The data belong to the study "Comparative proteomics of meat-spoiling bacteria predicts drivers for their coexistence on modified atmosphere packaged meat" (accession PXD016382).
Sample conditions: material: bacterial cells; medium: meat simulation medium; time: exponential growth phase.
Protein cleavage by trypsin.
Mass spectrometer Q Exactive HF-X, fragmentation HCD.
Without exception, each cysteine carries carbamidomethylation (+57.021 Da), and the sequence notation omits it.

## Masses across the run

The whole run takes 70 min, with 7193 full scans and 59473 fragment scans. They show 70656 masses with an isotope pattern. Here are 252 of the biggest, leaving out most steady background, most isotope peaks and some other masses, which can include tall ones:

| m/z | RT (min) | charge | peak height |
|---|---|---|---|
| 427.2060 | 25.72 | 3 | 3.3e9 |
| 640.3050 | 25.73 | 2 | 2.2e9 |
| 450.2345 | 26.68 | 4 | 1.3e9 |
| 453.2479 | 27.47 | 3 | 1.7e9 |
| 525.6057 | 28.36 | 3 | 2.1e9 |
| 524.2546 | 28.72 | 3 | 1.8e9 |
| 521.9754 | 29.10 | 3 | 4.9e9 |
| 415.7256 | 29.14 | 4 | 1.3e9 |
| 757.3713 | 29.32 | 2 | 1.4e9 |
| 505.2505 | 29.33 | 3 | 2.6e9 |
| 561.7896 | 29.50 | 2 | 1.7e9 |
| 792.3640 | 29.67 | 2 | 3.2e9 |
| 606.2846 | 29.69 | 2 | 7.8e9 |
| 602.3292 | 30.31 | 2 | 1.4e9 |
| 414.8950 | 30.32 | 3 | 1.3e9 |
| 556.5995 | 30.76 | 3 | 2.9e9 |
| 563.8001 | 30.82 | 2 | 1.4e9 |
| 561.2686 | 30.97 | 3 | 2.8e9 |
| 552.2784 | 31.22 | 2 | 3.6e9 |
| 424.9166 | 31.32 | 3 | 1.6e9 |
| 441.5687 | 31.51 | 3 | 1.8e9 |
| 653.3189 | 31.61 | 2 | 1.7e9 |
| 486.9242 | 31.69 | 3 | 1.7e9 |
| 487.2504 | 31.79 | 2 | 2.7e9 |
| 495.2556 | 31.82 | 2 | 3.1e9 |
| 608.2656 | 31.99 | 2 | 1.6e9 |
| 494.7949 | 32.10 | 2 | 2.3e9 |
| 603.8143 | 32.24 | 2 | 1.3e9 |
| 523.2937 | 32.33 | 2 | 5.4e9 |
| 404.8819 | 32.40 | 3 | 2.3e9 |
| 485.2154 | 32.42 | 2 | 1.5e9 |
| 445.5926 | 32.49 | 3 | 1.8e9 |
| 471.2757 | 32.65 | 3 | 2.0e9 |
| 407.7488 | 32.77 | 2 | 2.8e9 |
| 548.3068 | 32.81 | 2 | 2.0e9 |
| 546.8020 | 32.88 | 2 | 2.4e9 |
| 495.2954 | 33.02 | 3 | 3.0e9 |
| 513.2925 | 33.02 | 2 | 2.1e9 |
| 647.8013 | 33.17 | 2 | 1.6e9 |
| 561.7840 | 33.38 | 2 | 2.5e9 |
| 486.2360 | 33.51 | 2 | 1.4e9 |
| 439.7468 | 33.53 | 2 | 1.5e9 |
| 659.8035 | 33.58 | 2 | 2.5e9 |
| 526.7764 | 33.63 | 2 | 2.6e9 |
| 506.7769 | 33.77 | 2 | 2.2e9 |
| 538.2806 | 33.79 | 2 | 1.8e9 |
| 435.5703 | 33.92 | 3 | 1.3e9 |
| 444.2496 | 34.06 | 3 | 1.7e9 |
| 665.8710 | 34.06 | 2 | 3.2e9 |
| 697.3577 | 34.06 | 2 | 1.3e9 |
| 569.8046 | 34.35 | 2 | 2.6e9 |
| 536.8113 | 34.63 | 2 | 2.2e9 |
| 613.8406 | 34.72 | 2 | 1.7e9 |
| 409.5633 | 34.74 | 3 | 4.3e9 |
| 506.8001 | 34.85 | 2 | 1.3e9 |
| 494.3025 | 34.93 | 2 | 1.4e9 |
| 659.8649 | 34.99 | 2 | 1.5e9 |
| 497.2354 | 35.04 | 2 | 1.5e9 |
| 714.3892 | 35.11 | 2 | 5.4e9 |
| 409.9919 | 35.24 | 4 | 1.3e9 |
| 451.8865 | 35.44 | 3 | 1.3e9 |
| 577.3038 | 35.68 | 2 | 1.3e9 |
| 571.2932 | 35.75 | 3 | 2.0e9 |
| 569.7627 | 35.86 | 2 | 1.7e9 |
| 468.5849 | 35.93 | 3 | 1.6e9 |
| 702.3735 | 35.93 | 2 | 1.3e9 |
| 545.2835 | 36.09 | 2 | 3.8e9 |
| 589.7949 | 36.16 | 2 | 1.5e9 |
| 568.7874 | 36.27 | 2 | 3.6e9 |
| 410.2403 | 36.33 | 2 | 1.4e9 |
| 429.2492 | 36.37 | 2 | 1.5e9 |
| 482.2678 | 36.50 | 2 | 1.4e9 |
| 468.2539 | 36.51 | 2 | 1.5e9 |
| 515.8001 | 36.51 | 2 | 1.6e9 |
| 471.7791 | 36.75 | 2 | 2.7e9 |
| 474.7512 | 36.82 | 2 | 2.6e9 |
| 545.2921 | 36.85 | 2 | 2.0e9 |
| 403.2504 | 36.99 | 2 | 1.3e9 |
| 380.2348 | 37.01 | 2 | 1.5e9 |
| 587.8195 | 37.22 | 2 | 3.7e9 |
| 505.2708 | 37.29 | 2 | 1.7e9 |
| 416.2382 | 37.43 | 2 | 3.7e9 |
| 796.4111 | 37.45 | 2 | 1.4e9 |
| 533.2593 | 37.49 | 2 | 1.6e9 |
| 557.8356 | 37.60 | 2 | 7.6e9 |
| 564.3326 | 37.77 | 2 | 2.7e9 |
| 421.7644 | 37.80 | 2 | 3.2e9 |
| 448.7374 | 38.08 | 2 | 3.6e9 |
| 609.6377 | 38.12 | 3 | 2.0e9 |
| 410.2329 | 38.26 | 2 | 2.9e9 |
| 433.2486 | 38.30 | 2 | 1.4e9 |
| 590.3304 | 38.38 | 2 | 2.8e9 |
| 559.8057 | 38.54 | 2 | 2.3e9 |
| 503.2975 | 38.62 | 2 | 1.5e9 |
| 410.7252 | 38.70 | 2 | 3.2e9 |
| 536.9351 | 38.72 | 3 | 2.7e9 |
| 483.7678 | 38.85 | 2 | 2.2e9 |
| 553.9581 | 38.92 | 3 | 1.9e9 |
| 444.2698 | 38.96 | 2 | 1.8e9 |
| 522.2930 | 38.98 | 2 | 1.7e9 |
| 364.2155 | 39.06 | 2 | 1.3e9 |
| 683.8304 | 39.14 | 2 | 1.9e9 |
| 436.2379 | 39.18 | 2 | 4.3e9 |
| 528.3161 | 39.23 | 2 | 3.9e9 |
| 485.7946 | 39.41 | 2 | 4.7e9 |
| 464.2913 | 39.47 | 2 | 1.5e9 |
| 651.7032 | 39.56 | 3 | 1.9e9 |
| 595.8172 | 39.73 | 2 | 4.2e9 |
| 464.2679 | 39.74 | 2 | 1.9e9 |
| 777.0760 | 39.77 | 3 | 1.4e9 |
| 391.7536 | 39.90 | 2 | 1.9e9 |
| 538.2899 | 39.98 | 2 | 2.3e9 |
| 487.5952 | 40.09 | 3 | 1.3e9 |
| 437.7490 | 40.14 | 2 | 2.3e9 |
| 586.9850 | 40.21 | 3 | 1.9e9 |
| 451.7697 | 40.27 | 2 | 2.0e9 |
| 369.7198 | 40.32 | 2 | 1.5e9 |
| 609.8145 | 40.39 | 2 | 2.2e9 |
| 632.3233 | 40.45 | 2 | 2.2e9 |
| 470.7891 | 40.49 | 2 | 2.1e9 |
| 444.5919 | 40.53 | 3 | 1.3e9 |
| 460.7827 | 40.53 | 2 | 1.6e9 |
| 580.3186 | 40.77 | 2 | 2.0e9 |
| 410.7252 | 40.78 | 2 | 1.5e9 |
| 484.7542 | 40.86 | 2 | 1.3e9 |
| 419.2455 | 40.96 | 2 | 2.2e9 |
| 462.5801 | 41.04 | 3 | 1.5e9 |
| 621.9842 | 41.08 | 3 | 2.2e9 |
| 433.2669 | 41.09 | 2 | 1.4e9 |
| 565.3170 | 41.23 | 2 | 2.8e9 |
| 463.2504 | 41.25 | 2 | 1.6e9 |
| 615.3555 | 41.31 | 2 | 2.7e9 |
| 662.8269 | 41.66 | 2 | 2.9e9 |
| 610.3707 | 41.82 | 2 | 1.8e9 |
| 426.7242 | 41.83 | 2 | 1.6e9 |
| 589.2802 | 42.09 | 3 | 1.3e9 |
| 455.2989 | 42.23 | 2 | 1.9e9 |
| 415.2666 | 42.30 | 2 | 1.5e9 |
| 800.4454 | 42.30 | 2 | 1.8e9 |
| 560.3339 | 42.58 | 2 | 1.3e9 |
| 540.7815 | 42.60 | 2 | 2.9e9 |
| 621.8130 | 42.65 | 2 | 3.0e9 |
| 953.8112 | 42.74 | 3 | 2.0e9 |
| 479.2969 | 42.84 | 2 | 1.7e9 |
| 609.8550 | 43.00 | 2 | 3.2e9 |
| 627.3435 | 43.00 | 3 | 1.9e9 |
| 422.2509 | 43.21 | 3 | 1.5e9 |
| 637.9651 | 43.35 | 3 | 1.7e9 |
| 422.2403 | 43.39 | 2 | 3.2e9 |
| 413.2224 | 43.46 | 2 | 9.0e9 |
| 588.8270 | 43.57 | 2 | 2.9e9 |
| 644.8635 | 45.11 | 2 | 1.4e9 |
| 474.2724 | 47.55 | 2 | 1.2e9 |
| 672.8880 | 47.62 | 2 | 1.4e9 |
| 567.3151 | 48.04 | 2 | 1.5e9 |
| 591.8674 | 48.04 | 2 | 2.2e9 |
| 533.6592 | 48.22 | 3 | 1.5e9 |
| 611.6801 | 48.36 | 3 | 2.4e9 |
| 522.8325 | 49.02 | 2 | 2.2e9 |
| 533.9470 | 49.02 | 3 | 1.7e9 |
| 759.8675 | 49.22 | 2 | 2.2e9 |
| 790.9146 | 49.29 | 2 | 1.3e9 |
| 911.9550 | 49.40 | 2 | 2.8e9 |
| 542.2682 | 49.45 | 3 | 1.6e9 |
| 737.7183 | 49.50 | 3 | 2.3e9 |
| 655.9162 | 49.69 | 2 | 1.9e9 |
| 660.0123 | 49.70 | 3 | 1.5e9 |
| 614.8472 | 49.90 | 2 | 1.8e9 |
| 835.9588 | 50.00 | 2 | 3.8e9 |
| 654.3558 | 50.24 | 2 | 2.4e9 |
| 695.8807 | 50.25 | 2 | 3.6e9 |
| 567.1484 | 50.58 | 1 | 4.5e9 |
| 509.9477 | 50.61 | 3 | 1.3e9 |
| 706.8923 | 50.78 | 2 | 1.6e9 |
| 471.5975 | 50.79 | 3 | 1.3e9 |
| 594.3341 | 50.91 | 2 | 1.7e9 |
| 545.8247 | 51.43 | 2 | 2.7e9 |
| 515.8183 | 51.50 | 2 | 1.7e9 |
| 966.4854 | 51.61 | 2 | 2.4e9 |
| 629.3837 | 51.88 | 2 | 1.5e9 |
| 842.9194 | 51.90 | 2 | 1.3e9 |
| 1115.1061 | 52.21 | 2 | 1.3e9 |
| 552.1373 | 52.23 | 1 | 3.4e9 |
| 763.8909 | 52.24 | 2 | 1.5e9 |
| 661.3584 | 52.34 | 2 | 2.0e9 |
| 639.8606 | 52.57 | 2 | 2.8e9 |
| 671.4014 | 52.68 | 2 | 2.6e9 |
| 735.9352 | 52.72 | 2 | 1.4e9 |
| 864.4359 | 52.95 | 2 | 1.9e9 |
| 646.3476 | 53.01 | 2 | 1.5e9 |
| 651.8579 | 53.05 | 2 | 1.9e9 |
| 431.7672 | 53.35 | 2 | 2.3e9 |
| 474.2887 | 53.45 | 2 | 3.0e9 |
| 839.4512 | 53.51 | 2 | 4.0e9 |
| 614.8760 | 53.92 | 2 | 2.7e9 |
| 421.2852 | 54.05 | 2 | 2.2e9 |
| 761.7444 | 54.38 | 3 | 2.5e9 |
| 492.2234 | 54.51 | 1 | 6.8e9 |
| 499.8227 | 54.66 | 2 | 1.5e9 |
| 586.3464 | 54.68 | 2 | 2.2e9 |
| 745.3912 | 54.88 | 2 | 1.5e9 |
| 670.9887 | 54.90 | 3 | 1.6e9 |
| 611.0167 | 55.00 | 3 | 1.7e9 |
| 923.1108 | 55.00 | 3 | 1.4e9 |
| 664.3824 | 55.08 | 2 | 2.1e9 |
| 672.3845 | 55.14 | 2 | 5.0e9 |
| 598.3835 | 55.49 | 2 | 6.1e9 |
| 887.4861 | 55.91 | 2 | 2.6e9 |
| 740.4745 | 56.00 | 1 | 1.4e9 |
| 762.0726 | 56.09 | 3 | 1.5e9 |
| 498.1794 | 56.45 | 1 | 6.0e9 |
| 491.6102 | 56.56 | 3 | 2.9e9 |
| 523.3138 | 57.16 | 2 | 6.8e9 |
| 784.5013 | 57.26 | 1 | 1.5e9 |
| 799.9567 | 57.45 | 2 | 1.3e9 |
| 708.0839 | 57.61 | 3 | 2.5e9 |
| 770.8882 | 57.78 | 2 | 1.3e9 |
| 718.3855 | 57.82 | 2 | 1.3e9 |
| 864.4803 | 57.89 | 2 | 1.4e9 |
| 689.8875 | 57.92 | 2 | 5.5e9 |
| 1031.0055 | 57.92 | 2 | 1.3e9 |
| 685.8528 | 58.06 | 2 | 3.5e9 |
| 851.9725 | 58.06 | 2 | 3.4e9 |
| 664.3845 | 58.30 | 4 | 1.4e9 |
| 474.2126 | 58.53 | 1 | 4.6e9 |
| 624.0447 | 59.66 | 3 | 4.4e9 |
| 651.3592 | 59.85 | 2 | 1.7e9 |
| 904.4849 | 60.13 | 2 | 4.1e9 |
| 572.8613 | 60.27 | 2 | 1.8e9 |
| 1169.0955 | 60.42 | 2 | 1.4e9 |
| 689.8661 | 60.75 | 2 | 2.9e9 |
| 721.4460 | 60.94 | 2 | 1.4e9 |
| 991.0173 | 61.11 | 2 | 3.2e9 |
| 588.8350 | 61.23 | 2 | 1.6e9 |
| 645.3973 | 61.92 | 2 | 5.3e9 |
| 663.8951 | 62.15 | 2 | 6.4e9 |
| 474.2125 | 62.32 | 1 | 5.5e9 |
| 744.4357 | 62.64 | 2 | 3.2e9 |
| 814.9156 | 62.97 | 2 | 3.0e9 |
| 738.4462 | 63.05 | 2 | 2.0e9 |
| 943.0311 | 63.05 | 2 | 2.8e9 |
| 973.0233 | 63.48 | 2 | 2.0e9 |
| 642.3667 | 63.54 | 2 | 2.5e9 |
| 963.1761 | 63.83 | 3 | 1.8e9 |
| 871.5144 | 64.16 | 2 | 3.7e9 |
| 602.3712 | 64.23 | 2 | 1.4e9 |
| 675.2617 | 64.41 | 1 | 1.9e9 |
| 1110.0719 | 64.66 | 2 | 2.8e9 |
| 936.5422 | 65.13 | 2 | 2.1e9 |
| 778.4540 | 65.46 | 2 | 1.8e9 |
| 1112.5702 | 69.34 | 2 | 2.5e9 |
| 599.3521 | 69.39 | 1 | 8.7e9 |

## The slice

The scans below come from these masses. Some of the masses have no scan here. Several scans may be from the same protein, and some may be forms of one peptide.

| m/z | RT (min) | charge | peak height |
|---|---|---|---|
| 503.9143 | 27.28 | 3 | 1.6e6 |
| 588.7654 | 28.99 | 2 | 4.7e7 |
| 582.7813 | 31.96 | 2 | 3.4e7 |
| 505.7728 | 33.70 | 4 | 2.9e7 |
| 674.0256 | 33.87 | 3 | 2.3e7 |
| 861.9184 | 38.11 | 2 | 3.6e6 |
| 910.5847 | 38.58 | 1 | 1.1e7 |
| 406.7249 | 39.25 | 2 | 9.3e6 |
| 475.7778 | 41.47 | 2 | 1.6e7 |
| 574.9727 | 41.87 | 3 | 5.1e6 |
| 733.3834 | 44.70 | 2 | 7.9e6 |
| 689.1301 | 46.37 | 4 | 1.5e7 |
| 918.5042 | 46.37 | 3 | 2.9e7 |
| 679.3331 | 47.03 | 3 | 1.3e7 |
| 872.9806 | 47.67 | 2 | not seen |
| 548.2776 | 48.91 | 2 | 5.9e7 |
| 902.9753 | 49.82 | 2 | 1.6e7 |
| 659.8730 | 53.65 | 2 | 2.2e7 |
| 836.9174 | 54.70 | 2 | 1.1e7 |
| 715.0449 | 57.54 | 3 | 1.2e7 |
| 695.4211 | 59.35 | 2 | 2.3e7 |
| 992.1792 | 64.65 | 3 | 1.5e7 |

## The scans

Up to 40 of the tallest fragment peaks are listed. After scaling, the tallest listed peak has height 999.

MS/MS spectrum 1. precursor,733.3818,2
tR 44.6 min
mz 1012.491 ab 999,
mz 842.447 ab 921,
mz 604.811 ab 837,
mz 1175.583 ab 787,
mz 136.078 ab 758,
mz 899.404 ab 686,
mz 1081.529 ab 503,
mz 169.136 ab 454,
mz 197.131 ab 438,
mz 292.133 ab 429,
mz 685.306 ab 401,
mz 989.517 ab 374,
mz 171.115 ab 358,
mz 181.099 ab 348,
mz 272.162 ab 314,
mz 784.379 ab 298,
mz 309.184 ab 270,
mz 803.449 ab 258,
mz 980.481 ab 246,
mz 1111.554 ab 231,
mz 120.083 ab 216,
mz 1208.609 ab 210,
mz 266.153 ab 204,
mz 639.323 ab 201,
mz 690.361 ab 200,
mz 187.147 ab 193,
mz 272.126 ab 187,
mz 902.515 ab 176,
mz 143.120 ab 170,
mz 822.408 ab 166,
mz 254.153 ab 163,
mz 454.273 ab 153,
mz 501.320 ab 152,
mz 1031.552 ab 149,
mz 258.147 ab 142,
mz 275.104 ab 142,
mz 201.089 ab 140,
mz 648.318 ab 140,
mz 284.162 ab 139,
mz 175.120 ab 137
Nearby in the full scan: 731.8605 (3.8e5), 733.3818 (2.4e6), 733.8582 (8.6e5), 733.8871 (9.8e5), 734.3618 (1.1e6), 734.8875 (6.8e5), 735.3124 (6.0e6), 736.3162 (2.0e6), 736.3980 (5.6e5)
Proposed peptide: LGSPVLDVSCQYK
Match confidence: very high
Annotated peaks:
685.306 → y5
784.379 → y6
899.404 → y7
1012.491 → y8
1111.554 → y9
1208.609 → y10
604.811 → y10(2+)
648.318 → y11(2+)
171.115 → b2
258.147 → b3
454.273 → b5
639.323 → y11-H2O(2+)
143.120 → a2
169.136 → int. PV-CO
197.131 → int. PV
266.153 → int. SPV-H2O
284.162 → int. SPV
136.078 → Y immonium
Probably mixed in: YQGEFPEDINVR (2+), giving y1 175.120, b2 292.133, y4 501.320, y7 842.447, y8 989.517, y10 1175.583

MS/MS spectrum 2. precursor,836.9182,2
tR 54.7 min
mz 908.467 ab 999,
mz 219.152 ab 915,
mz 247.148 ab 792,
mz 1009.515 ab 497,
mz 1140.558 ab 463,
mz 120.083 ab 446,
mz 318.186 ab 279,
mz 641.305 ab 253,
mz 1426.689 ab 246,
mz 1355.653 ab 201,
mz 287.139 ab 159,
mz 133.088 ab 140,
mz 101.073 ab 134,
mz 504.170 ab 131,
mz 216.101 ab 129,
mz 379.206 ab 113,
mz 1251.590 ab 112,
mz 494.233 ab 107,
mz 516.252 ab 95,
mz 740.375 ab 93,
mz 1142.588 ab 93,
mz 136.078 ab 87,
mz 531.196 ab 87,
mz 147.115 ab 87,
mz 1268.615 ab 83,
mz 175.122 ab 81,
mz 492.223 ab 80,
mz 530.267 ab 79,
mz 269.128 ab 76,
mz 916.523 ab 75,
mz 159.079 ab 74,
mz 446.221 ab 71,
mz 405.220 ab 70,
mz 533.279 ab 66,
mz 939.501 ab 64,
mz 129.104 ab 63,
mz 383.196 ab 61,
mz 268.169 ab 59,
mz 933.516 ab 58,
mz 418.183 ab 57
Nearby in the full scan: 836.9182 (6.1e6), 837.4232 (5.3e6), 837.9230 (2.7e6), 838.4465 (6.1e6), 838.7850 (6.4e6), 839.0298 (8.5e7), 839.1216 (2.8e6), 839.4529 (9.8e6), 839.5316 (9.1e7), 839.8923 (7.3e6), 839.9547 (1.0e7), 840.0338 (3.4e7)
Proposed peptide: FVASQMTPAVFDTMK
Match confidence: very high
Annotated peaks:
147.115 → y1
379.206 → y3
494.233 → y4
641.305 → y5
740.375 → y6
908.467 → y8
1009.515 → y9
1140.558 → y10
1268.615 → y11
1355.653 → y12
1426.689 → y13
247.148 → b2
318.186 → b3
405.220 → b4
533.279 → b5
129.104 → y1-H2O
446.221 → y8-NH3(2+)
1251.590 → y11-NH3
516.252 → b5-NH3
219.152 → a2
159.079 → int. AS
216.101 → int. SQ
268.169 → int. PAV
269.128 → int. ASQ-H2O
287.139 → int. ASQ
418.183 → int. ASQM
530.267 → int. PAVFD
101.073 → Q immonium
120.083 → F immonium

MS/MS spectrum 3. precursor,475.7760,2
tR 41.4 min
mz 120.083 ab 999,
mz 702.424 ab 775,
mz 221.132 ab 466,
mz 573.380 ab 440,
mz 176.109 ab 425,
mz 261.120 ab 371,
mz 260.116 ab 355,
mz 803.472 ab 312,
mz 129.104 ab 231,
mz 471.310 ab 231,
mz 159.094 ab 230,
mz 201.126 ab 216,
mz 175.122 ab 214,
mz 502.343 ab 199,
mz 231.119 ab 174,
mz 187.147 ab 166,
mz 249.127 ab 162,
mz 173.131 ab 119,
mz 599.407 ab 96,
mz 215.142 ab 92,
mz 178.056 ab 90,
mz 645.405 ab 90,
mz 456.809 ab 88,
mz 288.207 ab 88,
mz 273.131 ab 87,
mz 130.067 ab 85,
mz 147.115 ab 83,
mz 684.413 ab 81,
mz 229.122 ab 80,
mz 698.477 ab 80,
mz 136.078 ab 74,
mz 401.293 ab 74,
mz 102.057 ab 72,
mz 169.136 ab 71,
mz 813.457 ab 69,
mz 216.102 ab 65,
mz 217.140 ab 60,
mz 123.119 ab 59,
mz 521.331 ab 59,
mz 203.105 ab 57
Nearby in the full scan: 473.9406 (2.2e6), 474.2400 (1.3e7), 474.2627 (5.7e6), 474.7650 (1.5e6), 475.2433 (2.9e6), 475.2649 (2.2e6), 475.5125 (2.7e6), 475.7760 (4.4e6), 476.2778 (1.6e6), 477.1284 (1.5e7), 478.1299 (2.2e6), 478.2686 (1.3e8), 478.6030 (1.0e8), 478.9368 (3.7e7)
Proposed peptide: FTEATLIR
Match confidence: very high
Annotated peaks:
175.122 → y1
288.207 → y2
401.293 → y3
502.343 → y4
573.380 → y5
702.424 → y6
803.472 → y7
249.127 → b2
684.413 → y6-H2O
231.119 → b2-H2O
221.132 → a2
187.147 → int. TL-CO
215.142 → int. TL
102.057 → E immonium
120.083 → F immonium

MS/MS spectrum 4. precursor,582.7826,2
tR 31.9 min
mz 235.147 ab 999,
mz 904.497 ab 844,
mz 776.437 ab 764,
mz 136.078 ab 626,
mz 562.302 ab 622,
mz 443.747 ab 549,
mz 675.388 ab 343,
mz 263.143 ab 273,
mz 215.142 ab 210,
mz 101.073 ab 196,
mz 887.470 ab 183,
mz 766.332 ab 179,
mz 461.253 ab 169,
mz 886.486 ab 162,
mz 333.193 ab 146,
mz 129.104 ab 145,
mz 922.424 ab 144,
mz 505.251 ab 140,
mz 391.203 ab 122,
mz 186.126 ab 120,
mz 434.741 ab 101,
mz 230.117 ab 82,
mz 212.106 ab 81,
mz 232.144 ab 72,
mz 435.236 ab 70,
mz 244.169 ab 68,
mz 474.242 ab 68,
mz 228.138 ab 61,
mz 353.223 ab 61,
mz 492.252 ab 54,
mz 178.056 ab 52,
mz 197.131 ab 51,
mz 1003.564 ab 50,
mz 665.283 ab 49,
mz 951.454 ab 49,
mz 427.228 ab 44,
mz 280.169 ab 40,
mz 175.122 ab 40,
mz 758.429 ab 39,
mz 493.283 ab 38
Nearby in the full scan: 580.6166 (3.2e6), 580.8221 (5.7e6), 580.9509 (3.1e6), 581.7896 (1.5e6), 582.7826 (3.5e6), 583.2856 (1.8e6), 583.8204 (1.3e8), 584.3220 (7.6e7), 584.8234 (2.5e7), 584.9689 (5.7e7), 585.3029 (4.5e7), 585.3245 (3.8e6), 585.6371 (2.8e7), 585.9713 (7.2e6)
Proposed peptide: EIGVTCPTCK
Match confidence: high
Annotated peaks:
505.251 → y4
665.283 → y5
766.332 → y6
922.424 → y8
215.142 → a2

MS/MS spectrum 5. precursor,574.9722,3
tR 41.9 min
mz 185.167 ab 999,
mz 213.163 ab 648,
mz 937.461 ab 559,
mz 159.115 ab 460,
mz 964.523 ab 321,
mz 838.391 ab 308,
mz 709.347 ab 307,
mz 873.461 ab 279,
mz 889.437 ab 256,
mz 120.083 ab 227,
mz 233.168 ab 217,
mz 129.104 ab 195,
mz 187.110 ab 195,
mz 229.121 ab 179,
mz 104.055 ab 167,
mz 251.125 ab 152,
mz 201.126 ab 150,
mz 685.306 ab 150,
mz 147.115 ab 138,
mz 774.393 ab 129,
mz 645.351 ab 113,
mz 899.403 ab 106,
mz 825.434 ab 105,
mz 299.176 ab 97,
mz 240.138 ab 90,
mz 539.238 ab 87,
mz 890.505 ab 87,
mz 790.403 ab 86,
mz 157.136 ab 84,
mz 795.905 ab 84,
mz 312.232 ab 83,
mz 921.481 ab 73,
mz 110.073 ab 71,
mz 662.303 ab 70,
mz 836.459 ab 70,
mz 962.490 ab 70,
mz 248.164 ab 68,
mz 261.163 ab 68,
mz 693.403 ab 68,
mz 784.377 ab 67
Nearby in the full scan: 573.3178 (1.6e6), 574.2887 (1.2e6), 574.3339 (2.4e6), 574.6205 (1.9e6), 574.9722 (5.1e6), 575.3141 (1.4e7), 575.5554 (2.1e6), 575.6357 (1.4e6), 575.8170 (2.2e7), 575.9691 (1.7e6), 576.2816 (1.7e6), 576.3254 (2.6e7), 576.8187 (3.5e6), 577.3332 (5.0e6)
Relative to scan 1, this peptide measures about 257.15 Da heavier. Recurring here: that scan's y5, y6 and y7.
Proposed peptide: EKLGSPVLDVSCQYK
Match confidence: high
Annotated peaks:
147.115 → y1
685.306 → y5
784.377 → y6
899.403 → y7
240.138 → b2-H2O
693.403 → b7-H2O

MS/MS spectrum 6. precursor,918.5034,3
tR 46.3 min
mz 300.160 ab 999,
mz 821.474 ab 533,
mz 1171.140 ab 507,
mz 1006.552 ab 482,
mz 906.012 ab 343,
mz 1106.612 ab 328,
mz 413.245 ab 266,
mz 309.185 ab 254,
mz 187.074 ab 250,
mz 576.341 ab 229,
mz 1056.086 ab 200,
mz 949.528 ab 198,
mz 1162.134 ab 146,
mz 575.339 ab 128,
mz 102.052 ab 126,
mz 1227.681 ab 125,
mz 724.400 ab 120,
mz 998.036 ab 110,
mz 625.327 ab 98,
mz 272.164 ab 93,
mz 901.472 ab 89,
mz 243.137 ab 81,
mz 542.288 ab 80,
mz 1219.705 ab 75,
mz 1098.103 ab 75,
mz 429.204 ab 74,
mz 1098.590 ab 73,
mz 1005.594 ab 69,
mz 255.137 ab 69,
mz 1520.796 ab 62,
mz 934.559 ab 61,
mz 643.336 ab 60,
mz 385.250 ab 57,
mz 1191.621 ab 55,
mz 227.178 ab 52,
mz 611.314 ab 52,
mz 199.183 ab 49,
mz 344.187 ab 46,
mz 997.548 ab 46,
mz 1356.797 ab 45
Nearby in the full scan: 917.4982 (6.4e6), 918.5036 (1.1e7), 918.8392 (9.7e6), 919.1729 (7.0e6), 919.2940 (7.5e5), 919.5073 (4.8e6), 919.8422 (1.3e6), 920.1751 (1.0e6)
Proposed peptide: DALIETVNSPQGTAHTLAIPGHQIAAK
Match confidence: very high
Annotated peaks:
821.474 → y8
934.559 → y9
1005.594 → y10
1356.797 → y13
906.012 → y18(2+)
949.528 → y19(2+)
1006.552 → y20(2+)
1056.086 → y21(2+)
1106.612 → y22(2+)
1171.140 → y23(2+)
1227.681 → y24(2+)
187.074 → b2
300.160 → b3
413.245 → b4
542.288 → b5
643.336 → b6
385.250 → y4-NH3
997.548 → y20-H2O(2+)
998.036 → y20-NH3(2+)
1098.103 → y22-NH3(2+)
1162.134 → y23-H2O(2+)
625.327 → b6-H2O
724.400 → b7-H2O
901.472 → b18-H2O(2+)
272.164 → a3
199.183 → int. LI-CO
227.178 → int. LI
243.137 → int. IE
344.187 → int. IET

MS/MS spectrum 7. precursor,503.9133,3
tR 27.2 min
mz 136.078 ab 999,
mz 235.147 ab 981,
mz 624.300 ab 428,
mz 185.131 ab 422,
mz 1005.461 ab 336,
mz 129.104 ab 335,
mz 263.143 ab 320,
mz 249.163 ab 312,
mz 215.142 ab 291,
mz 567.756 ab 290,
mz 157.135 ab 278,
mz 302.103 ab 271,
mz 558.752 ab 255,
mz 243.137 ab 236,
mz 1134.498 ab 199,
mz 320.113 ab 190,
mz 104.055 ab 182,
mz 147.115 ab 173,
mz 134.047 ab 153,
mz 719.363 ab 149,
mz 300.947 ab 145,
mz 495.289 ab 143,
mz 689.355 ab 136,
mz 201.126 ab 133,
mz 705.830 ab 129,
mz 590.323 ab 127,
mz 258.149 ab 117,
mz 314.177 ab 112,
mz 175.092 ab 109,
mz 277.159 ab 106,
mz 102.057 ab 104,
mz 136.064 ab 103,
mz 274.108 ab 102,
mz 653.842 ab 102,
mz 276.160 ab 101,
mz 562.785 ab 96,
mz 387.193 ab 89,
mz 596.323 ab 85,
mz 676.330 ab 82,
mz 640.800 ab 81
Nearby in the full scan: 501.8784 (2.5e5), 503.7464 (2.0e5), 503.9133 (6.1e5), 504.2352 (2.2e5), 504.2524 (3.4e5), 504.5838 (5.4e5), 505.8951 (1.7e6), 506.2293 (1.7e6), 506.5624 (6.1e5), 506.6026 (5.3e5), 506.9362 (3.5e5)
Proposed peptide: VYIEGNDEGKEEK
Match confidence: very high
Annotated peaks:
147.115 → y1
276.160 → y2
590.323 → y5
719.363 → y6
1005.461 → y9
1134.498 → y10
567.756 → y10(2+)
624.300 → y11(2+)
705.830 → y12(2+)
263.143 → b2
676.330 → b6
129.104 → y1-H2O
258.149 → y2-H2O
387.193 → y3-H2O
558.752 → y10-H2O(2+)
235.147 → a2
215.142 → int. IE-CO
243.137 → int. IE
249.163 → int. YI-CO
277.159 → int. YI
302.103 → int. DEG
102.057 → E immonium
136.078 → Y immonium

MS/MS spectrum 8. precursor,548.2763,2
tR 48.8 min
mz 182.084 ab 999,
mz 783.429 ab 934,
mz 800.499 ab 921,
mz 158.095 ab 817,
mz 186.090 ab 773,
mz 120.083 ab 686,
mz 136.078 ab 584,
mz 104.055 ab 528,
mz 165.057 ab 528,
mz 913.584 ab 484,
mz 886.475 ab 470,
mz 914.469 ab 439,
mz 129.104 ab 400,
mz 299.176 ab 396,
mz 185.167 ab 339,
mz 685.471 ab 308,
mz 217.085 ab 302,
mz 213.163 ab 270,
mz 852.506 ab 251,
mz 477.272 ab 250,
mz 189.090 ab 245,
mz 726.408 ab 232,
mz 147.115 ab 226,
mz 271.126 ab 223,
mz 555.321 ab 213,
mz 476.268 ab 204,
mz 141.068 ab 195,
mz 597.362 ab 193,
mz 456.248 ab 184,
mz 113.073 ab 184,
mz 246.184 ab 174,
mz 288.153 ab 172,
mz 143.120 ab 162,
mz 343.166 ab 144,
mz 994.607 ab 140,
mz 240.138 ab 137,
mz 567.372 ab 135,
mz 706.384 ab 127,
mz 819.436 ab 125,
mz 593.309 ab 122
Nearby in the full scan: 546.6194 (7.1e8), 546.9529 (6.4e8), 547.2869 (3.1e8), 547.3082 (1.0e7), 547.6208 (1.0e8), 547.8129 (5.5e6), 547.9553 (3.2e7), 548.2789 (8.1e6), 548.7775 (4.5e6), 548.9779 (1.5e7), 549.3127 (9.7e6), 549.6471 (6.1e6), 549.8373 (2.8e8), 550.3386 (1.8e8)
Proposed peptide: MRPVLEGMY
Match confidence: very high
Annotated peaks:
182.084 → y1
288.153 → b2
597.362 → b5
726.408 → b6
783.429 → b7
914.469 → b8
271.126 → b2-NH3
886.475 → a8
104.055 → M immonium
136.078 → Y immonium

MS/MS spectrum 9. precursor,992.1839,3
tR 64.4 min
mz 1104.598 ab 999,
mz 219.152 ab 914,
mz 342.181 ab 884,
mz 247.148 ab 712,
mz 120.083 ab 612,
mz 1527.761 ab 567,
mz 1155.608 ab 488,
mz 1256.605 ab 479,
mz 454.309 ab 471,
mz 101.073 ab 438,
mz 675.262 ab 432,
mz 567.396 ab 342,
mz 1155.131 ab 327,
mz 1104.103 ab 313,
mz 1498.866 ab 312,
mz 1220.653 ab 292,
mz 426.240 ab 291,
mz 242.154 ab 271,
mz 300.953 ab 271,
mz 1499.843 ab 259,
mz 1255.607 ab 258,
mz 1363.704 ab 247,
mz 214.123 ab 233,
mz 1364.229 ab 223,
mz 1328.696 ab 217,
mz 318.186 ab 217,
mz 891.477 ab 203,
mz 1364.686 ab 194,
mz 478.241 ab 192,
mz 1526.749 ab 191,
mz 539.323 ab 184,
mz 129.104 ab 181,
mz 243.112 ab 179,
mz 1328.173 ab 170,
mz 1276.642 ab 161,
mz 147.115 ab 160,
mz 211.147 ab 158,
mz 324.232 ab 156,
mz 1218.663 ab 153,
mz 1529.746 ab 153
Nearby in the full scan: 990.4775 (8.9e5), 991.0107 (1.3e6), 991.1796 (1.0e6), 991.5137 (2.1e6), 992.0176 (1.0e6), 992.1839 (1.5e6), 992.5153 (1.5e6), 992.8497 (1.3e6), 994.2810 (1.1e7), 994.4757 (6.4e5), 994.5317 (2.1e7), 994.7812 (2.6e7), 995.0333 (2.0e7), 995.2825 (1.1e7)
Proposed peptide: FVASQ(deam)MTPAVFDTMKVDLVQNDVLFR as its M+2 isotope
Match confidence: very low
Alternative assignments: FVASQMTPAVFDTMKVDLVQN(deam)DVLFR as its M+2 isotope, very low
Annotated peaks (best match):
891.477 → y7
1218.663 → y10
1104.103 → y19(2+)
1328.173 → y23(2+)
1363.704 → y24(2+)
247.148 → b2
318.186 → b3
219.152 → a2
342.181 → int. VQN
101.073 → Q immonium
120.083 → F immonium
1104.598 → y19(2+) iso1

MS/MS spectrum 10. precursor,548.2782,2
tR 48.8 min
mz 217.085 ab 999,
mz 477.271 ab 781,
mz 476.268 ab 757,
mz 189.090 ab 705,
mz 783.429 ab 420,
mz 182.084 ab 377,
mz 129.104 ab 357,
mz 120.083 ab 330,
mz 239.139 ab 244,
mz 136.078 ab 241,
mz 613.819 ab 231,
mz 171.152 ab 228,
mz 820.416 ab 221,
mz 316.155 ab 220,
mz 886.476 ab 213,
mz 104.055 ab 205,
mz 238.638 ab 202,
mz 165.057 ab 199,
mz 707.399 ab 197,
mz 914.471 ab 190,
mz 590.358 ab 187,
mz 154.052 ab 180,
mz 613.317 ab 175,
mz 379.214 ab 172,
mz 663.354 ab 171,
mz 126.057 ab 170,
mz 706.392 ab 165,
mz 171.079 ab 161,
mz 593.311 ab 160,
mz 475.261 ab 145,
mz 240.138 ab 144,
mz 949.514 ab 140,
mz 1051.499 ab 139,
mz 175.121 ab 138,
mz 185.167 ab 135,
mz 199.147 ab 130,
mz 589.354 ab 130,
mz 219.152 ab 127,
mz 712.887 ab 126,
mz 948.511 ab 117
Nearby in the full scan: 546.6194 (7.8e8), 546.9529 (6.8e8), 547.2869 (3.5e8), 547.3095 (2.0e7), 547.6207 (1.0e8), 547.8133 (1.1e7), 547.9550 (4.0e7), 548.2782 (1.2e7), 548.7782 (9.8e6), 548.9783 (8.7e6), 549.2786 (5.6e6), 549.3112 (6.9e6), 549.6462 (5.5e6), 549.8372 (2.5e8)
Same precursor as scan 8 and at about the same time. Shared peaks include that scan's b7, b8 and y1.
Proposed peptide: MRPVLEGMY
Match confidence: high
Annotated peaks:
182.084 → y1
783.429 → b7
914.471 → b8
104.055 → M immonium
136.078 → Y immonium

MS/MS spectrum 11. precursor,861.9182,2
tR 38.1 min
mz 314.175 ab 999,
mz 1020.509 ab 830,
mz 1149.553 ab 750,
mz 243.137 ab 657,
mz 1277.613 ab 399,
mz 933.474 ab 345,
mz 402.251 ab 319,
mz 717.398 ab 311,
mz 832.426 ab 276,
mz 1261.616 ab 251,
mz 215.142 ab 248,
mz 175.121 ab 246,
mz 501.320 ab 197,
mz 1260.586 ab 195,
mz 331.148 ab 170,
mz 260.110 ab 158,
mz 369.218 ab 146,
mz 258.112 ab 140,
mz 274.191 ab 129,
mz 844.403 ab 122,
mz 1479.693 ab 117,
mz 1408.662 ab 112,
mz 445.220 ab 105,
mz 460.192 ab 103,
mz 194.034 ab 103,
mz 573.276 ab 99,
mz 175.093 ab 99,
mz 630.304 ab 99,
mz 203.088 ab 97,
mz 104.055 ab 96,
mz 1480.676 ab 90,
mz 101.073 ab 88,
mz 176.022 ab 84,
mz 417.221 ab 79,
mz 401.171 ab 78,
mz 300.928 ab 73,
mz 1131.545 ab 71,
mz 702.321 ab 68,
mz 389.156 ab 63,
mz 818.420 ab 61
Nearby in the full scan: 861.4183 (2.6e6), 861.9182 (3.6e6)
Proposed peptide: no confident match

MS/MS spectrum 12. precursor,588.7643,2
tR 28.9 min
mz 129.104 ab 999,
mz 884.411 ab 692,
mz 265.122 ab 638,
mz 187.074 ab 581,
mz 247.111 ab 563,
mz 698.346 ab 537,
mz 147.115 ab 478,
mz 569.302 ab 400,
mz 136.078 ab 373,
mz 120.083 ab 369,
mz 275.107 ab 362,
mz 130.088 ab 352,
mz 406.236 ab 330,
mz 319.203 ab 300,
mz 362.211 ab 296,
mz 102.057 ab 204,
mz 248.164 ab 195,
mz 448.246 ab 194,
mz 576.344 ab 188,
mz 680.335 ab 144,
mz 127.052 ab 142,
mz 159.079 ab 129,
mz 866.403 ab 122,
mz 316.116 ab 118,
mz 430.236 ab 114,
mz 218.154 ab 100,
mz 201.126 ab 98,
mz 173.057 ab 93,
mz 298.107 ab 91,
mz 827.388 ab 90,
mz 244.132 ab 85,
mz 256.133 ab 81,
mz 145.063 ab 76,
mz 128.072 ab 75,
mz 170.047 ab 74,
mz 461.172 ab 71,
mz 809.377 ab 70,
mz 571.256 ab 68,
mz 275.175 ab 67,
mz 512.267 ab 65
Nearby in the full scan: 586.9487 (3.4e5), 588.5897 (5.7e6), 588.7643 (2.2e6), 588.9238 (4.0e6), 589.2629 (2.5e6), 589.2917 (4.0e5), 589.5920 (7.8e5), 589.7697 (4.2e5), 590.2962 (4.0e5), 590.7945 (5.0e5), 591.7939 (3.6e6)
Proposed peptide: EYGEEYSATK
Match confidence: very high
Annotated peaks:
147.115 → y1
248.164 → y2
319.203 → y3
406.236 → y4
569.302 → y5
698.346 → y6
827.388 → y7
884.411 → y8
129.104 → y1-H2O
130.088 → y1-NH3
680.335 → y6-H2O
809.377 → y7-H2O
866.403 → y8-H2O
275.107 → b2-H2O
461.172 → b4-H2O
102.057 → a1
265.122 → a2
159.079 → int. SA
187.074 → int. GE
298.107 → int. GEE-H2O
316.116 → int. GEE
136.078 → Y immonium

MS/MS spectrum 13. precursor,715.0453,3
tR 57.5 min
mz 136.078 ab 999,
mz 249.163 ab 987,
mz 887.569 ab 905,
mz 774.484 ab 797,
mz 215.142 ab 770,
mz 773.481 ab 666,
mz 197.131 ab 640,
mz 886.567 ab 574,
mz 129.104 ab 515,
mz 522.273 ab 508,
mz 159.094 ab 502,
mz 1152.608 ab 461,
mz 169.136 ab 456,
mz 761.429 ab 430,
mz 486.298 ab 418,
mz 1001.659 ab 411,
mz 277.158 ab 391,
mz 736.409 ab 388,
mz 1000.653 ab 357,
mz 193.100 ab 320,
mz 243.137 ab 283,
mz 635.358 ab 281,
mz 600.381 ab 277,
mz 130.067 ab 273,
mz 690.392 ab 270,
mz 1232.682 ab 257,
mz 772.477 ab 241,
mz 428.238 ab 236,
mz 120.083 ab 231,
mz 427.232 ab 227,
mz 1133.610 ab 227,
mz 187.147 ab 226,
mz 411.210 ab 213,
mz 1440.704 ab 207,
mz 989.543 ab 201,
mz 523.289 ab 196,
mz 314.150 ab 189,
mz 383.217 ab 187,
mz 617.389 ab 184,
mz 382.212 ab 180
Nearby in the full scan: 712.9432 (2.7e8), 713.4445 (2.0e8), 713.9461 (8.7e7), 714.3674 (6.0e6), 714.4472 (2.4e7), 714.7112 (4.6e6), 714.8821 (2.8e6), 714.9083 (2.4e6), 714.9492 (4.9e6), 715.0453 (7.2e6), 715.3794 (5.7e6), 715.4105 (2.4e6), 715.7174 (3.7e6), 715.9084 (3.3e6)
Proposed peptide: EIIAFKPEEYWTIGGNFK as its M+1 isotope
Match confidence: high
Annotated peaks:
522.273 → y5
635.358 → y6
736.409 → y7
1440.704 → y12
243.137 → b2
129.104 → y1-H2O
277.158 → y2-NH3
215.142 → a2
120.083 → F immonium
136.078 → Y immonium
159.094 → W immonium

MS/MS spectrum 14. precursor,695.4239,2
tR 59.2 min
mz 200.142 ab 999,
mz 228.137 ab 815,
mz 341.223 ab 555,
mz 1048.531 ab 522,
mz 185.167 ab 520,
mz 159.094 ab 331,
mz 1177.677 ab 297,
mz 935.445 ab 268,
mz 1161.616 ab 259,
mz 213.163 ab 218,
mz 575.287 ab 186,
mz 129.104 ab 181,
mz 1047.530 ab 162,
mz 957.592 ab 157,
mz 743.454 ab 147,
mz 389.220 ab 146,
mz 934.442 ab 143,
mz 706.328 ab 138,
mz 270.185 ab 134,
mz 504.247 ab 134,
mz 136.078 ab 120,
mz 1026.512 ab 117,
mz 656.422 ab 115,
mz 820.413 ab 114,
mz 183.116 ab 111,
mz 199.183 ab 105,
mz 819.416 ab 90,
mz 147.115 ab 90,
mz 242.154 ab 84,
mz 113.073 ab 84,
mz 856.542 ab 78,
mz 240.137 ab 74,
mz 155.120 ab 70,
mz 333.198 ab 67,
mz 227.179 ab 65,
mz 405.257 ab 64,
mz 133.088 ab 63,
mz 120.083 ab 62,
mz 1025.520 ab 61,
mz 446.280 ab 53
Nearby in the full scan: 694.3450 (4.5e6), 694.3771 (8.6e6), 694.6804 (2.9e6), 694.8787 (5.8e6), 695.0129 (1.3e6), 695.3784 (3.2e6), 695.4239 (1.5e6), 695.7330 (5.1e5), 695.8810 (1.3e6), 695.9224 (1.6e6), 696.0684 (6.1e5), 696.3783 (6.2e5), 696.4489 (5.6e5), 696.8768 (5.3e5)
Proposed peptide: LVGYTISPILWK
Match confidence: very high
Annotated peaks:
147.115 → y1
333.198 → y2
446.280 → y3
656.422 → y5
743.454 → y6
856.542 → y7
957.592 → y8
1177.677 → y10
213.163 → b2
270.185 → b3
129.104 → y1-H2O
185.167 → a2
136.078 → Y immonium
159.094 → W immonium

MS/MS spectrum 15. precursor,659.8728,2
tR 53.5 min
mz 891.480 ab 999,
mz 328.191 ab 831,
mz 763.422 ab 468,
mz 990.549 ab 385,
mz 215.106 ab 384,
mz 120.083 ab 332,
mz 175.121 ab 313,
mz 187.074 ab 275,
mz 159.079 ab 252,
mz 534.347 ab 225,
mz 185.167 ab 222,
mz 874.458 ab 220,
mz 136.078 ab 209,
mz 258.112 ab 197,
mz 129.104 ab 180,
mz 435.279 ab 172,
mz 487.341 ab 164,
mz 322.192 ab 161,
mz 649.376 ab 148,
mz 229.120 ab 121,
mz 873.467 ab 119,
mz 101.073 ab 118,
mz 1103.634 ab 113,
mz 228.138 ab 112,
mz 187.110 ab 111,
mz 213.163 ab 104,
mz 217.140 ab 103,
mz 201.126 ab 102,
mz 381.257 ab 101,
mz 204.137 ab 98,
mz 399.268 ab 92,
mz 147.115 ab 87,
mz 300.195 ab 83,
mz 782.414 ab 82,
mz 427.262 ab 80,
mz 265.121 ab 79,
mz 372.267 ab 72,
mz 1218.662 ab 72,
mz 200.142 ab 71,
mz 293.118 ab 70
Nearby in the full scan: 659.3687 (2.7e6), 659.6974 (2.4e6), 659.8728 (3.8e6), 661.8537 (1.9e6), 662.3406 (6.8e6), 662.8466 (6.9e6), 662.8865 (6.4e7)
Proposed peptide: VDLVQNDVLFR as its M+1 isotope
Match confidence: very high
Annotated peaks:
175.121 → y1
322.192 → y2
435.279 → y3
534.347 → y4
649.376 → y5
763.422 → y6
891.480 → y7
990.549 → y8
1103.634 → y9
1218.662 → y10
215.106 → b2
328.191 → b3
427.262 → b4
873.467 → y7-H2O
874.458 → y7-NH3
187.110 → a2
300.195 → a3
399.268 → a4
185.167 → int. LV-CO
200.142 → int. VQ-CO
201.126 → int. DL-CO
213.163 → int. LV
228.138 → int. VQ
229.120 → int. DL
101.073 → Q immonium
120.083 → F immonium

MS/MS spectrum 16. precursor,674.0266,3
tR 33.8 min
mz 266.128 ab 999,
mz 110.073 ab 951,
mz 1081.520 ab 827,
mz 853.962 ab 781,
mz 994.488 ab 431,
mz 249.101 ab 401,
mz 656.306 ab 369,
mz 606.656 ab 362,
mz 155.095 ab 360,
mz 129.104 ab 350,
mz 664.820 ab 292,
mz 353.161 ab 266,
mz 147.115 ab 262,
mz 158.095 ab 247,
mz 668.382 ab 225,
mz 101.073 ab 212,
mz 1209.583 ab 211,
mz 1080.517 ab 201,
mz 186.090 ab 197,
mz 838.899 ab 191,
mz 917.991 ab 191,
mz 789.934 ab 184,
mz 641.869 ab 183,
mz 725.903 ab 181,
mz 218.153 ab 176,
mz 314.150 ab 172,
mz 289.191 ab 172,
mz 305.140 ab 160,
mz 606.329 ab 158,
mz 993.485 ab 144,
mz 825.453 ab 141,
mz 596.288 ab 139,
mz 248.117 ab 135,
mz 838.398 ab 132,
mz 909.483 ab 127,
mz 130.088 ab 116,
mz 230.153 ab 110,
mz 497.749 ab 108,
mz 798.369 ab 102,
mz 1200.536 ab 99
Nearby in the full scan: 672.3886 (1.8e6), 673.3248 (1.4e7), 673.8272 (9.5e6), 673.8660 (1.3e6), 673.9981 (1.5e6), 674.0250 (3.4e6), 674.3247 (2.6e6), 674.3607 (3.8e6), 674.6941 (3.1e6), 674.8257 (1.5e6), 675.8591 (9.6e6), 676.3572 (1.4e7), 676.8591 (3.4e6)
Proposed peptide: NAQGAQDAHEAIRPSSVLR
Match confidence: high
Annotated peaks:
668.382 → y12(2+)
725.903 → y13(2+)
789.934 → y14(2+)
825.453 → y15(2+)
853.962 → y16(2+)
917.991 → y17(2+)
186.090 → b2
314.150 → b3
909.483 → y17-NH3(2+)
353.161 → b4-H2O
158.095 → a2
101.073 → Q immonium
110.073 → H immonium

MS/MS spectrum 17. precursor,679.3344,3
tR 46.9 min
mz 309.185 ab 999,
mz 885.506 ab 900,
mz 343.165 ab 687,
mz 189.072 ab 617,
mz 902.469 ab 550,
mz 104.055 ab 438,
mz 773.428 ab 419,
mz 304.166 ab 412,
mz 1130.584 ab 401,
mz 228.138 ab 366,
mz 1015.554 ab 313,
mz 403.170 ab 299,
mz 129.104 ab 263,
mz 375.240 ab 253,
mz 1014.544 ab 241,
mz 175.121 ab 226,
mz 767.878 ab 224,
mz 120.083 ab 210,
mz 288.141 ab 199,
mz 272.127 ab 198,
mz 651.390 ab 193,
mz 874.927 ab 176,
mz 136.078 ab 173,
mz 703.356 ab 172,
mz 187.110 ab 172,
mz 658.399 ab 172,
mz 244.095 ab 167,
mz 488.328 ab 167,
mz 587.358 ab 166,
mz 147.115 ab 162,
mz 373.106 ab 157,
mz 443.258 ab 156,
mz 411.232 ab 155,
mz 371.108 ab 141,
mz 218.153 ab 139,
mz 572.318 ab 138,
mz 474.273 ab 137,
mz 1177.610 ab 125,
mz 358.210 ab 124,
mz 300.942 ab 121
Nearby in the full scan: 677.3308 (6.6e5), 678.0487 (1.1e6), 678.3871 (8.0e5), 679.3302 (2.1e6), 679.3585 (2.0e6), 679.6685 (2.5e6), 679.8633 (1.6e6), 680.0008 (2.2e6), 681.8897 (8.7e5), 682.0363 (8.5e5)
Proposed peptide: MGVDVENNYEPHYISIR
Match confidence: very high
Annotated peaks:
175.121 → y1
375.240 → y3
488.328 → y4
651.390 → y5
885.506 → y7
443.258 → y7(2+)
1014.544 → y8
1177.610 → y9
703.356 → y11(2+)
767.878 → y12(2+)
874.927 → y14(2+)
189.072 → b2
288.141 → b3
403.170 → b4
358.210 → y3-NH3
244.095 → int. EN
272.127 → int. GVD
104.055 → M immonium
136.078 → Y immonium
Probably mixed in: LNDLEDALQQAK (2+), giving y1 147.115, y2 218.153, b2 228.138, b3 343.165, y4 474.273, y5 587.358, y6 658.399, y7 773.428, y8 902.469, y9 1015.554, y10 1130.584

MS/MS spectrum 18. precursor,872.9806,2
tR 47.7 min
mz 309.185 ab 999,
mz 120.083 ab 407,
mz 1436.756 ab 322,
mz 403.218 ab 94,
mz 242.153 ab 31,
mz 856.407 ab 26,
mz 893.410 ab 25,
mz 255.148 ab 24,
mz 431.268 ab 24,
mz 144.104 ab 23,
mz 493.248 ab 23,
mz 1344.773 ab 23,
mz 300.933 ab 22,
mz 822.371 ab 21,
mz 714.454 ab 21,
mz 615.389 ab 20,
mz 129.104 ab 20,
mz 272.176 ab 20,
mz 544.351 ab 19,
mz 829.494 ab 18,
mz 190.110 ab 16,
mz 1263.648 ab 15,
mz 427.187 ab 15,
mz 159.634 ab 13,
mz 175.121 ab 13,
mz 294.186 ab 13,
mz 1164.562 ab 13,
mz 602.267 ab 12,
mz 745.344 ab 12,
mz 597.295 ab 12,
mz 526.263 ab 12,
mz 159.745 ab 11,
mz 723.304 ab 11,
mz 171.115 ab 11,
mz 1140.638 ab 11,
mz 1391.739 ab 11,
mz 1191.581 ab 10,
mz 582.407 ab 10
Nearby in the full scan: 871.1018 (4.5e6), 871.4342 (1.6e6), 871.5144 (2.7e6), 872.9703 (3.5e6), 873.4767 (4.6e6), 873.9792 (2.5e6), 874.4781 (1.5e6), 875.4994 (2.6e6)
Proposed peptide: no peptide assigned

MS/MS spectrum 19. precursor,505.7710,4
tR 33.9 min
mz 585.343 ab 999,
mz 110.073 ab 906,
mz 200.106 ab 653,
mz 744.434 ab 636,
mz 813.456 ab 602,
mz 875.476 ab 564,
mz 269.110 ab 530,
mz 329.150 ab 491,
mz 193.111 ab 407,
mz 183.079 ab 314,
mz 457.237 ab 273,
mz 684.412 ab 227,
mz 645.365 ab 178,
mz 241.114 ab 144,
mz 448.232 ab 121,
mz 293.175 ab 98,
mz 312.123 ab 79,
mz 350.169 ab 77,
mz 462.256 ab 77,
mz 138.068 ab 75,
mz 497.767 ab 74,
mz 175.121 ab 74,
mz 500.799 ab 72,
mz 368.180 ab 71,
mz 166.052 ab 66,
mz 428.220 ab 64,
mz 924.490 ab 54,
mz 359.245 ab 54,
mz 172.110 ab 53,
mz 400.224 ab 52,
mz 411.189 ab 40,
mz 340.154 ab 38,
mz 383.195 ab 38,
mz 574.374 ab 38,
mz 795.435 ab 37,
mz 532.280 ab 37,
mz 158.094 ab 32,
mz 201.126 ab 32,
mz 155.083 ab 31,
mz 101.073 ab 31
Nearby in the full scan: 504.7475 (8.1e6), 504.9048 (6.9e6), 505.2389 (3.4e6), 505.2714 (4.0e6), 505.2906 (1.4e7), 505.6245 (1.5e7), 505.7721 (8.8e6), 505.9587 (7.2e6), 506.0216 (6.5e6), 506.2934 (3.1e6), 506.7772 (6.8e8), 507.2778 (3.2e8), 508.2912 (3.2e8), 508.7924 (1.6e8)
Proposed peptide: NAQGAQDAHEAIRPSSVLR
Match confidence: low
Annotated peaks:
175.121 → y1
158.094 → a2
110.073 → H immonium

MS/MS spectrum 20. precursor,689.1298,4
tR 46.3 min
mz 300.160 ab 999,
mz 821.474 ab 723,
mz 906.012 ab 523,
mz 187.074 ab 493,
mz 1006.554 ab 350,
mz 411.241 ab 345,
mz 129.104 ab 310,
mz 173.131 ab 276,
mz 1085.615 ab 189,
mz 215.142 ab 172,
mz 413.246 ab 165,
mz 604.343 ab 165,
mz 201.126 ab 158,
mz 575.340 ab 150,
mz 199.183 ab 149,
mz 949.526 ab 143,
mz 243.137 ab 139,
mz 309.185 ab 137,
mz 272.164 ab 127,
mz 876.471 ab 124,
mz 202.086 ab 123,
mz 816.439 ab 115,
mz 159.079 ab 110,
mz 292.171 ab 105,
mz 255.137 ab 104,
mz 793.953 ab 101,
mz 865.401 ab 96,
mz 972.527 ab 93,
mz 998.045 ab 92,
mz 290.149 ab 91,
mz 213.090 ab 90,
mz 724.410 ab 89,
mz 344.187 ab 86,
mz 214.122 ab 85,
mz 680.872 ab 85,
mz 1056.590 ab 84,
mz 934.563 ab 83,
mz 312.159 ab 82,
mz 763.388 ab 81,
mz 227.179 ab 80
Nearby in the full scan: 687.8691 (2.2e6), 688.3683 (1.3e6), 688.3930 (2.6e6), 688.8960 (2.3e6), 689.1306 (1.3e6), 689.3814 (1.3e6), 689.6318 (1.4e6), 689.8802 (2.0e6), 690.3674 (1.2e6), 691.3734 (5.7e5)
The same neutral mass as scan 6, at another charge and at about the same time. Recurring here: scan 6's b2, b3, b4, y8, y9, y18(2+), y19(2+) and y20(2+).
Proposed peptide: DALIETVNSPQGTAHTLAIPGHQIAAK
Match confidence: high
Annotated peaks:
821.474 → y8
411.241 → y8(2+)
934.563 → y9
906.012 → y18(2+)
604.343 → y18(3+)
949.526 → y19(2+)
1006.554 → y20(2+)
187.074 → b2
300.160 → b3
413.246 → b4
129.104 → y1-H2O
201.126 → y2-NH3
998.045 → y20-NH3(2+)
159.079 → a2
272.164 → a3
199.183 → int. LI-CO
202.086 → int. NS
214.122 → int. VN
215.142 → int. TL
227.179 → int. LI
243.137 → int. IE
344.187 → int. IET

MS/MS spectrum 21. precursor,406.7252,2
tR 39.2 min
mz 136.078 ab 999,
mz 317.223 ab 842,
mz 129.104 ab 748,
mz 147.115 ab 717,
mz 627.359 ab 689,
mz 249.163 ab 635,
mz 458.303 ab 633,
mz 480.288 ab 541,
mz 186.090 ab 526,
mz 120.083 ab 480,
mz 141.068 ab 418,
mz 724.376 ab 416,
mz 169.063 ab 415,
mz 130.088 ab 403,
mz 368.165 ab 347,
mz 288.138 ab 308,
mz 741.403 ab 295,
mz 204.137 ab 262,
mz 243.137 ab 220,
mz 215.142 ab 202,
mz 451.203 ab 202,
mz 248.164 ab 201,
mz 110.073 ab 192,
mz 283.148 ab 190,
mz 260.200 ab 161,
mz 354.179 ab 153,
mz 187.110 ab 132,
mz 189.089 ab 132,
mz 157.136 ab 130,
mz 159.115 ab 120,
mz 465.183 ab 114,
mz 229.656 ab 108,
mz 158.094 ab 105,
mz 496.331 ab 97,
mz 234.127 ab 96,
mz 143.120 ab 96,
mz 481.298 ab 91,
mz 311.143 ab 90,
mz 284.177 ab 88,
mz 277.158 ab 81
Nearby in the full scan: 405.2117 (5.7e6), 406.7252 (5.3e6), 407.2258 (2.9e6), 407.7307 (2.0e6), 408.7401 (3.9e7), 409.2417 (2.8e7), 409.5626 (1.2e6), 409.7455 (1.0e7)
Proposed peptide: ANFYGLK
Match confidence: very high
Annotated peaks:
147.115 → y1
260.200 → y2
317.223 → y3
480.288 → y4
627.359 → y5
741.403 → y6
186.090 → b2
129.104 → y1-H2O
130.088 → y1-NH3
724.376 → y6-NH3
169.063 → b2-NH3
158.094 → a2
283.148 → int. FY-CO
311.143 → int. FY
368.165 → int. FYG
120.083 → F immonium
136.078 → Y immonium

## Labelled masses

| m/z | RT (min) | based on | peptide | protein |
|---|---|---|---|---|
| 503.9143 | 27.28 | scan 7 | VYIEGNDEGKEEK | topA |
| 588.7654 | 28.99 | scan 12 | EYGEEYSATK | topA |
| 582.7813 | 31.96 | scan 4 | EIGVTCPTCK | topA |
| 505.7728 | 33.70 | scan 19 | NAQGAQDAHEAIRPSSVLR (uncertain) | topA, if the peptide is right |
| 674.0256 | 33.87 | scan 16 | NAQGAQDAHEAIRPSSVLR | topA |
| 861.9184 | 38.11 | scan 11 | unknown | - |
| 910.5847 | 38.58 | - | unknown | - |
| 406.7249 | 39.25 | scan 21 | ANFYGLK | topA |
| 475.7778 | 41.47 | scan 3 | FTEATLIR | topA |
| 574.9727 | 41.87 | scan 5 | EKLGSPVLDVSCQYK | Acyl-CoA thioester hydrolase (A0A5F0ME77) |
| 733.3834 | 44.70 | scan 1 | LGSPVLDVSCQYK | Acyl-CoA thioester hydrolase (A0A5F0ME77) |
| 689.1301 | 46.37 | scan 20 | DALIETVNSPQGTAHTLAIPGHQIAAK | Penicillin-binding protein (A0A7Z8D0D1) |
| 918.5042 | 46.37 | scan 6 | DALIETVNSPQGTAHTLAIPGHQIAAK | Penicillin-binding protein (A0A7Z8D0D1) |
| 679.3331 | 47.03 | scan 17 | MGVDVENNYEPHYISIR | topA |
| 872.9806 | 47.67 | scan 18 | unknown | - |
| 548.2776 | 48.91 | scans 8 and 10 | MRPVLEGMY | Penicillin-binding protein (A0A7Z8D0D1) |
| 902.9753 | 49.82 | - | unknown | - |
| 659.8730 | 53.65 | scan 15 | VDLVQNDVLFR as its M+1 isotope | topA |
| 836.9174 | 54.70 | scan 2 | FVASQMTPAVFDTMK | topA |
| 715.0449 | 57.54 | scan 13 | EIIAFKPEEYWTIGGNFK as its M+1 isotope | topA |
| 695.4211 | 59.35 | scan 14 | LVGYTISPILWK | topA |
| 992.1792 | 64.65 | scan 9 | FVASQ(deam)MTPAVFDTMKVDLVQNDVLFR as its M+2 isotope (only a guess) | topA, if the peptide is right |

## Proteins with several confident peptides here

- Scans 1 and 5: 2 peptides of Acyl-CoA thioester hydrolase (CKN69_08600, A0A5F0ME77). These scans cover residues 51-65 of its 137 residues.
- Scans 2, 3, 4, 7, 12, 13, 14, 15, 16, 17 and 21: 11 peptides of DNA topoisomerase 1 (topA, A0A5F0MYL4). These scans cover residues 43-59, 146-157, 182-199, 207-213, 322-331, 337-355, 379-404, 418-430, 461-468 and 615-624 of its 692 residues. Scans 9 and 19 may belong here too.
- Scans 6, 8, 10 and 20: 2 peptides of Penicillin-binding protein (CKN69_01585, A0A7Z8D0D1). These scans cover residues 595-621 and 669-677 of its 677 residues.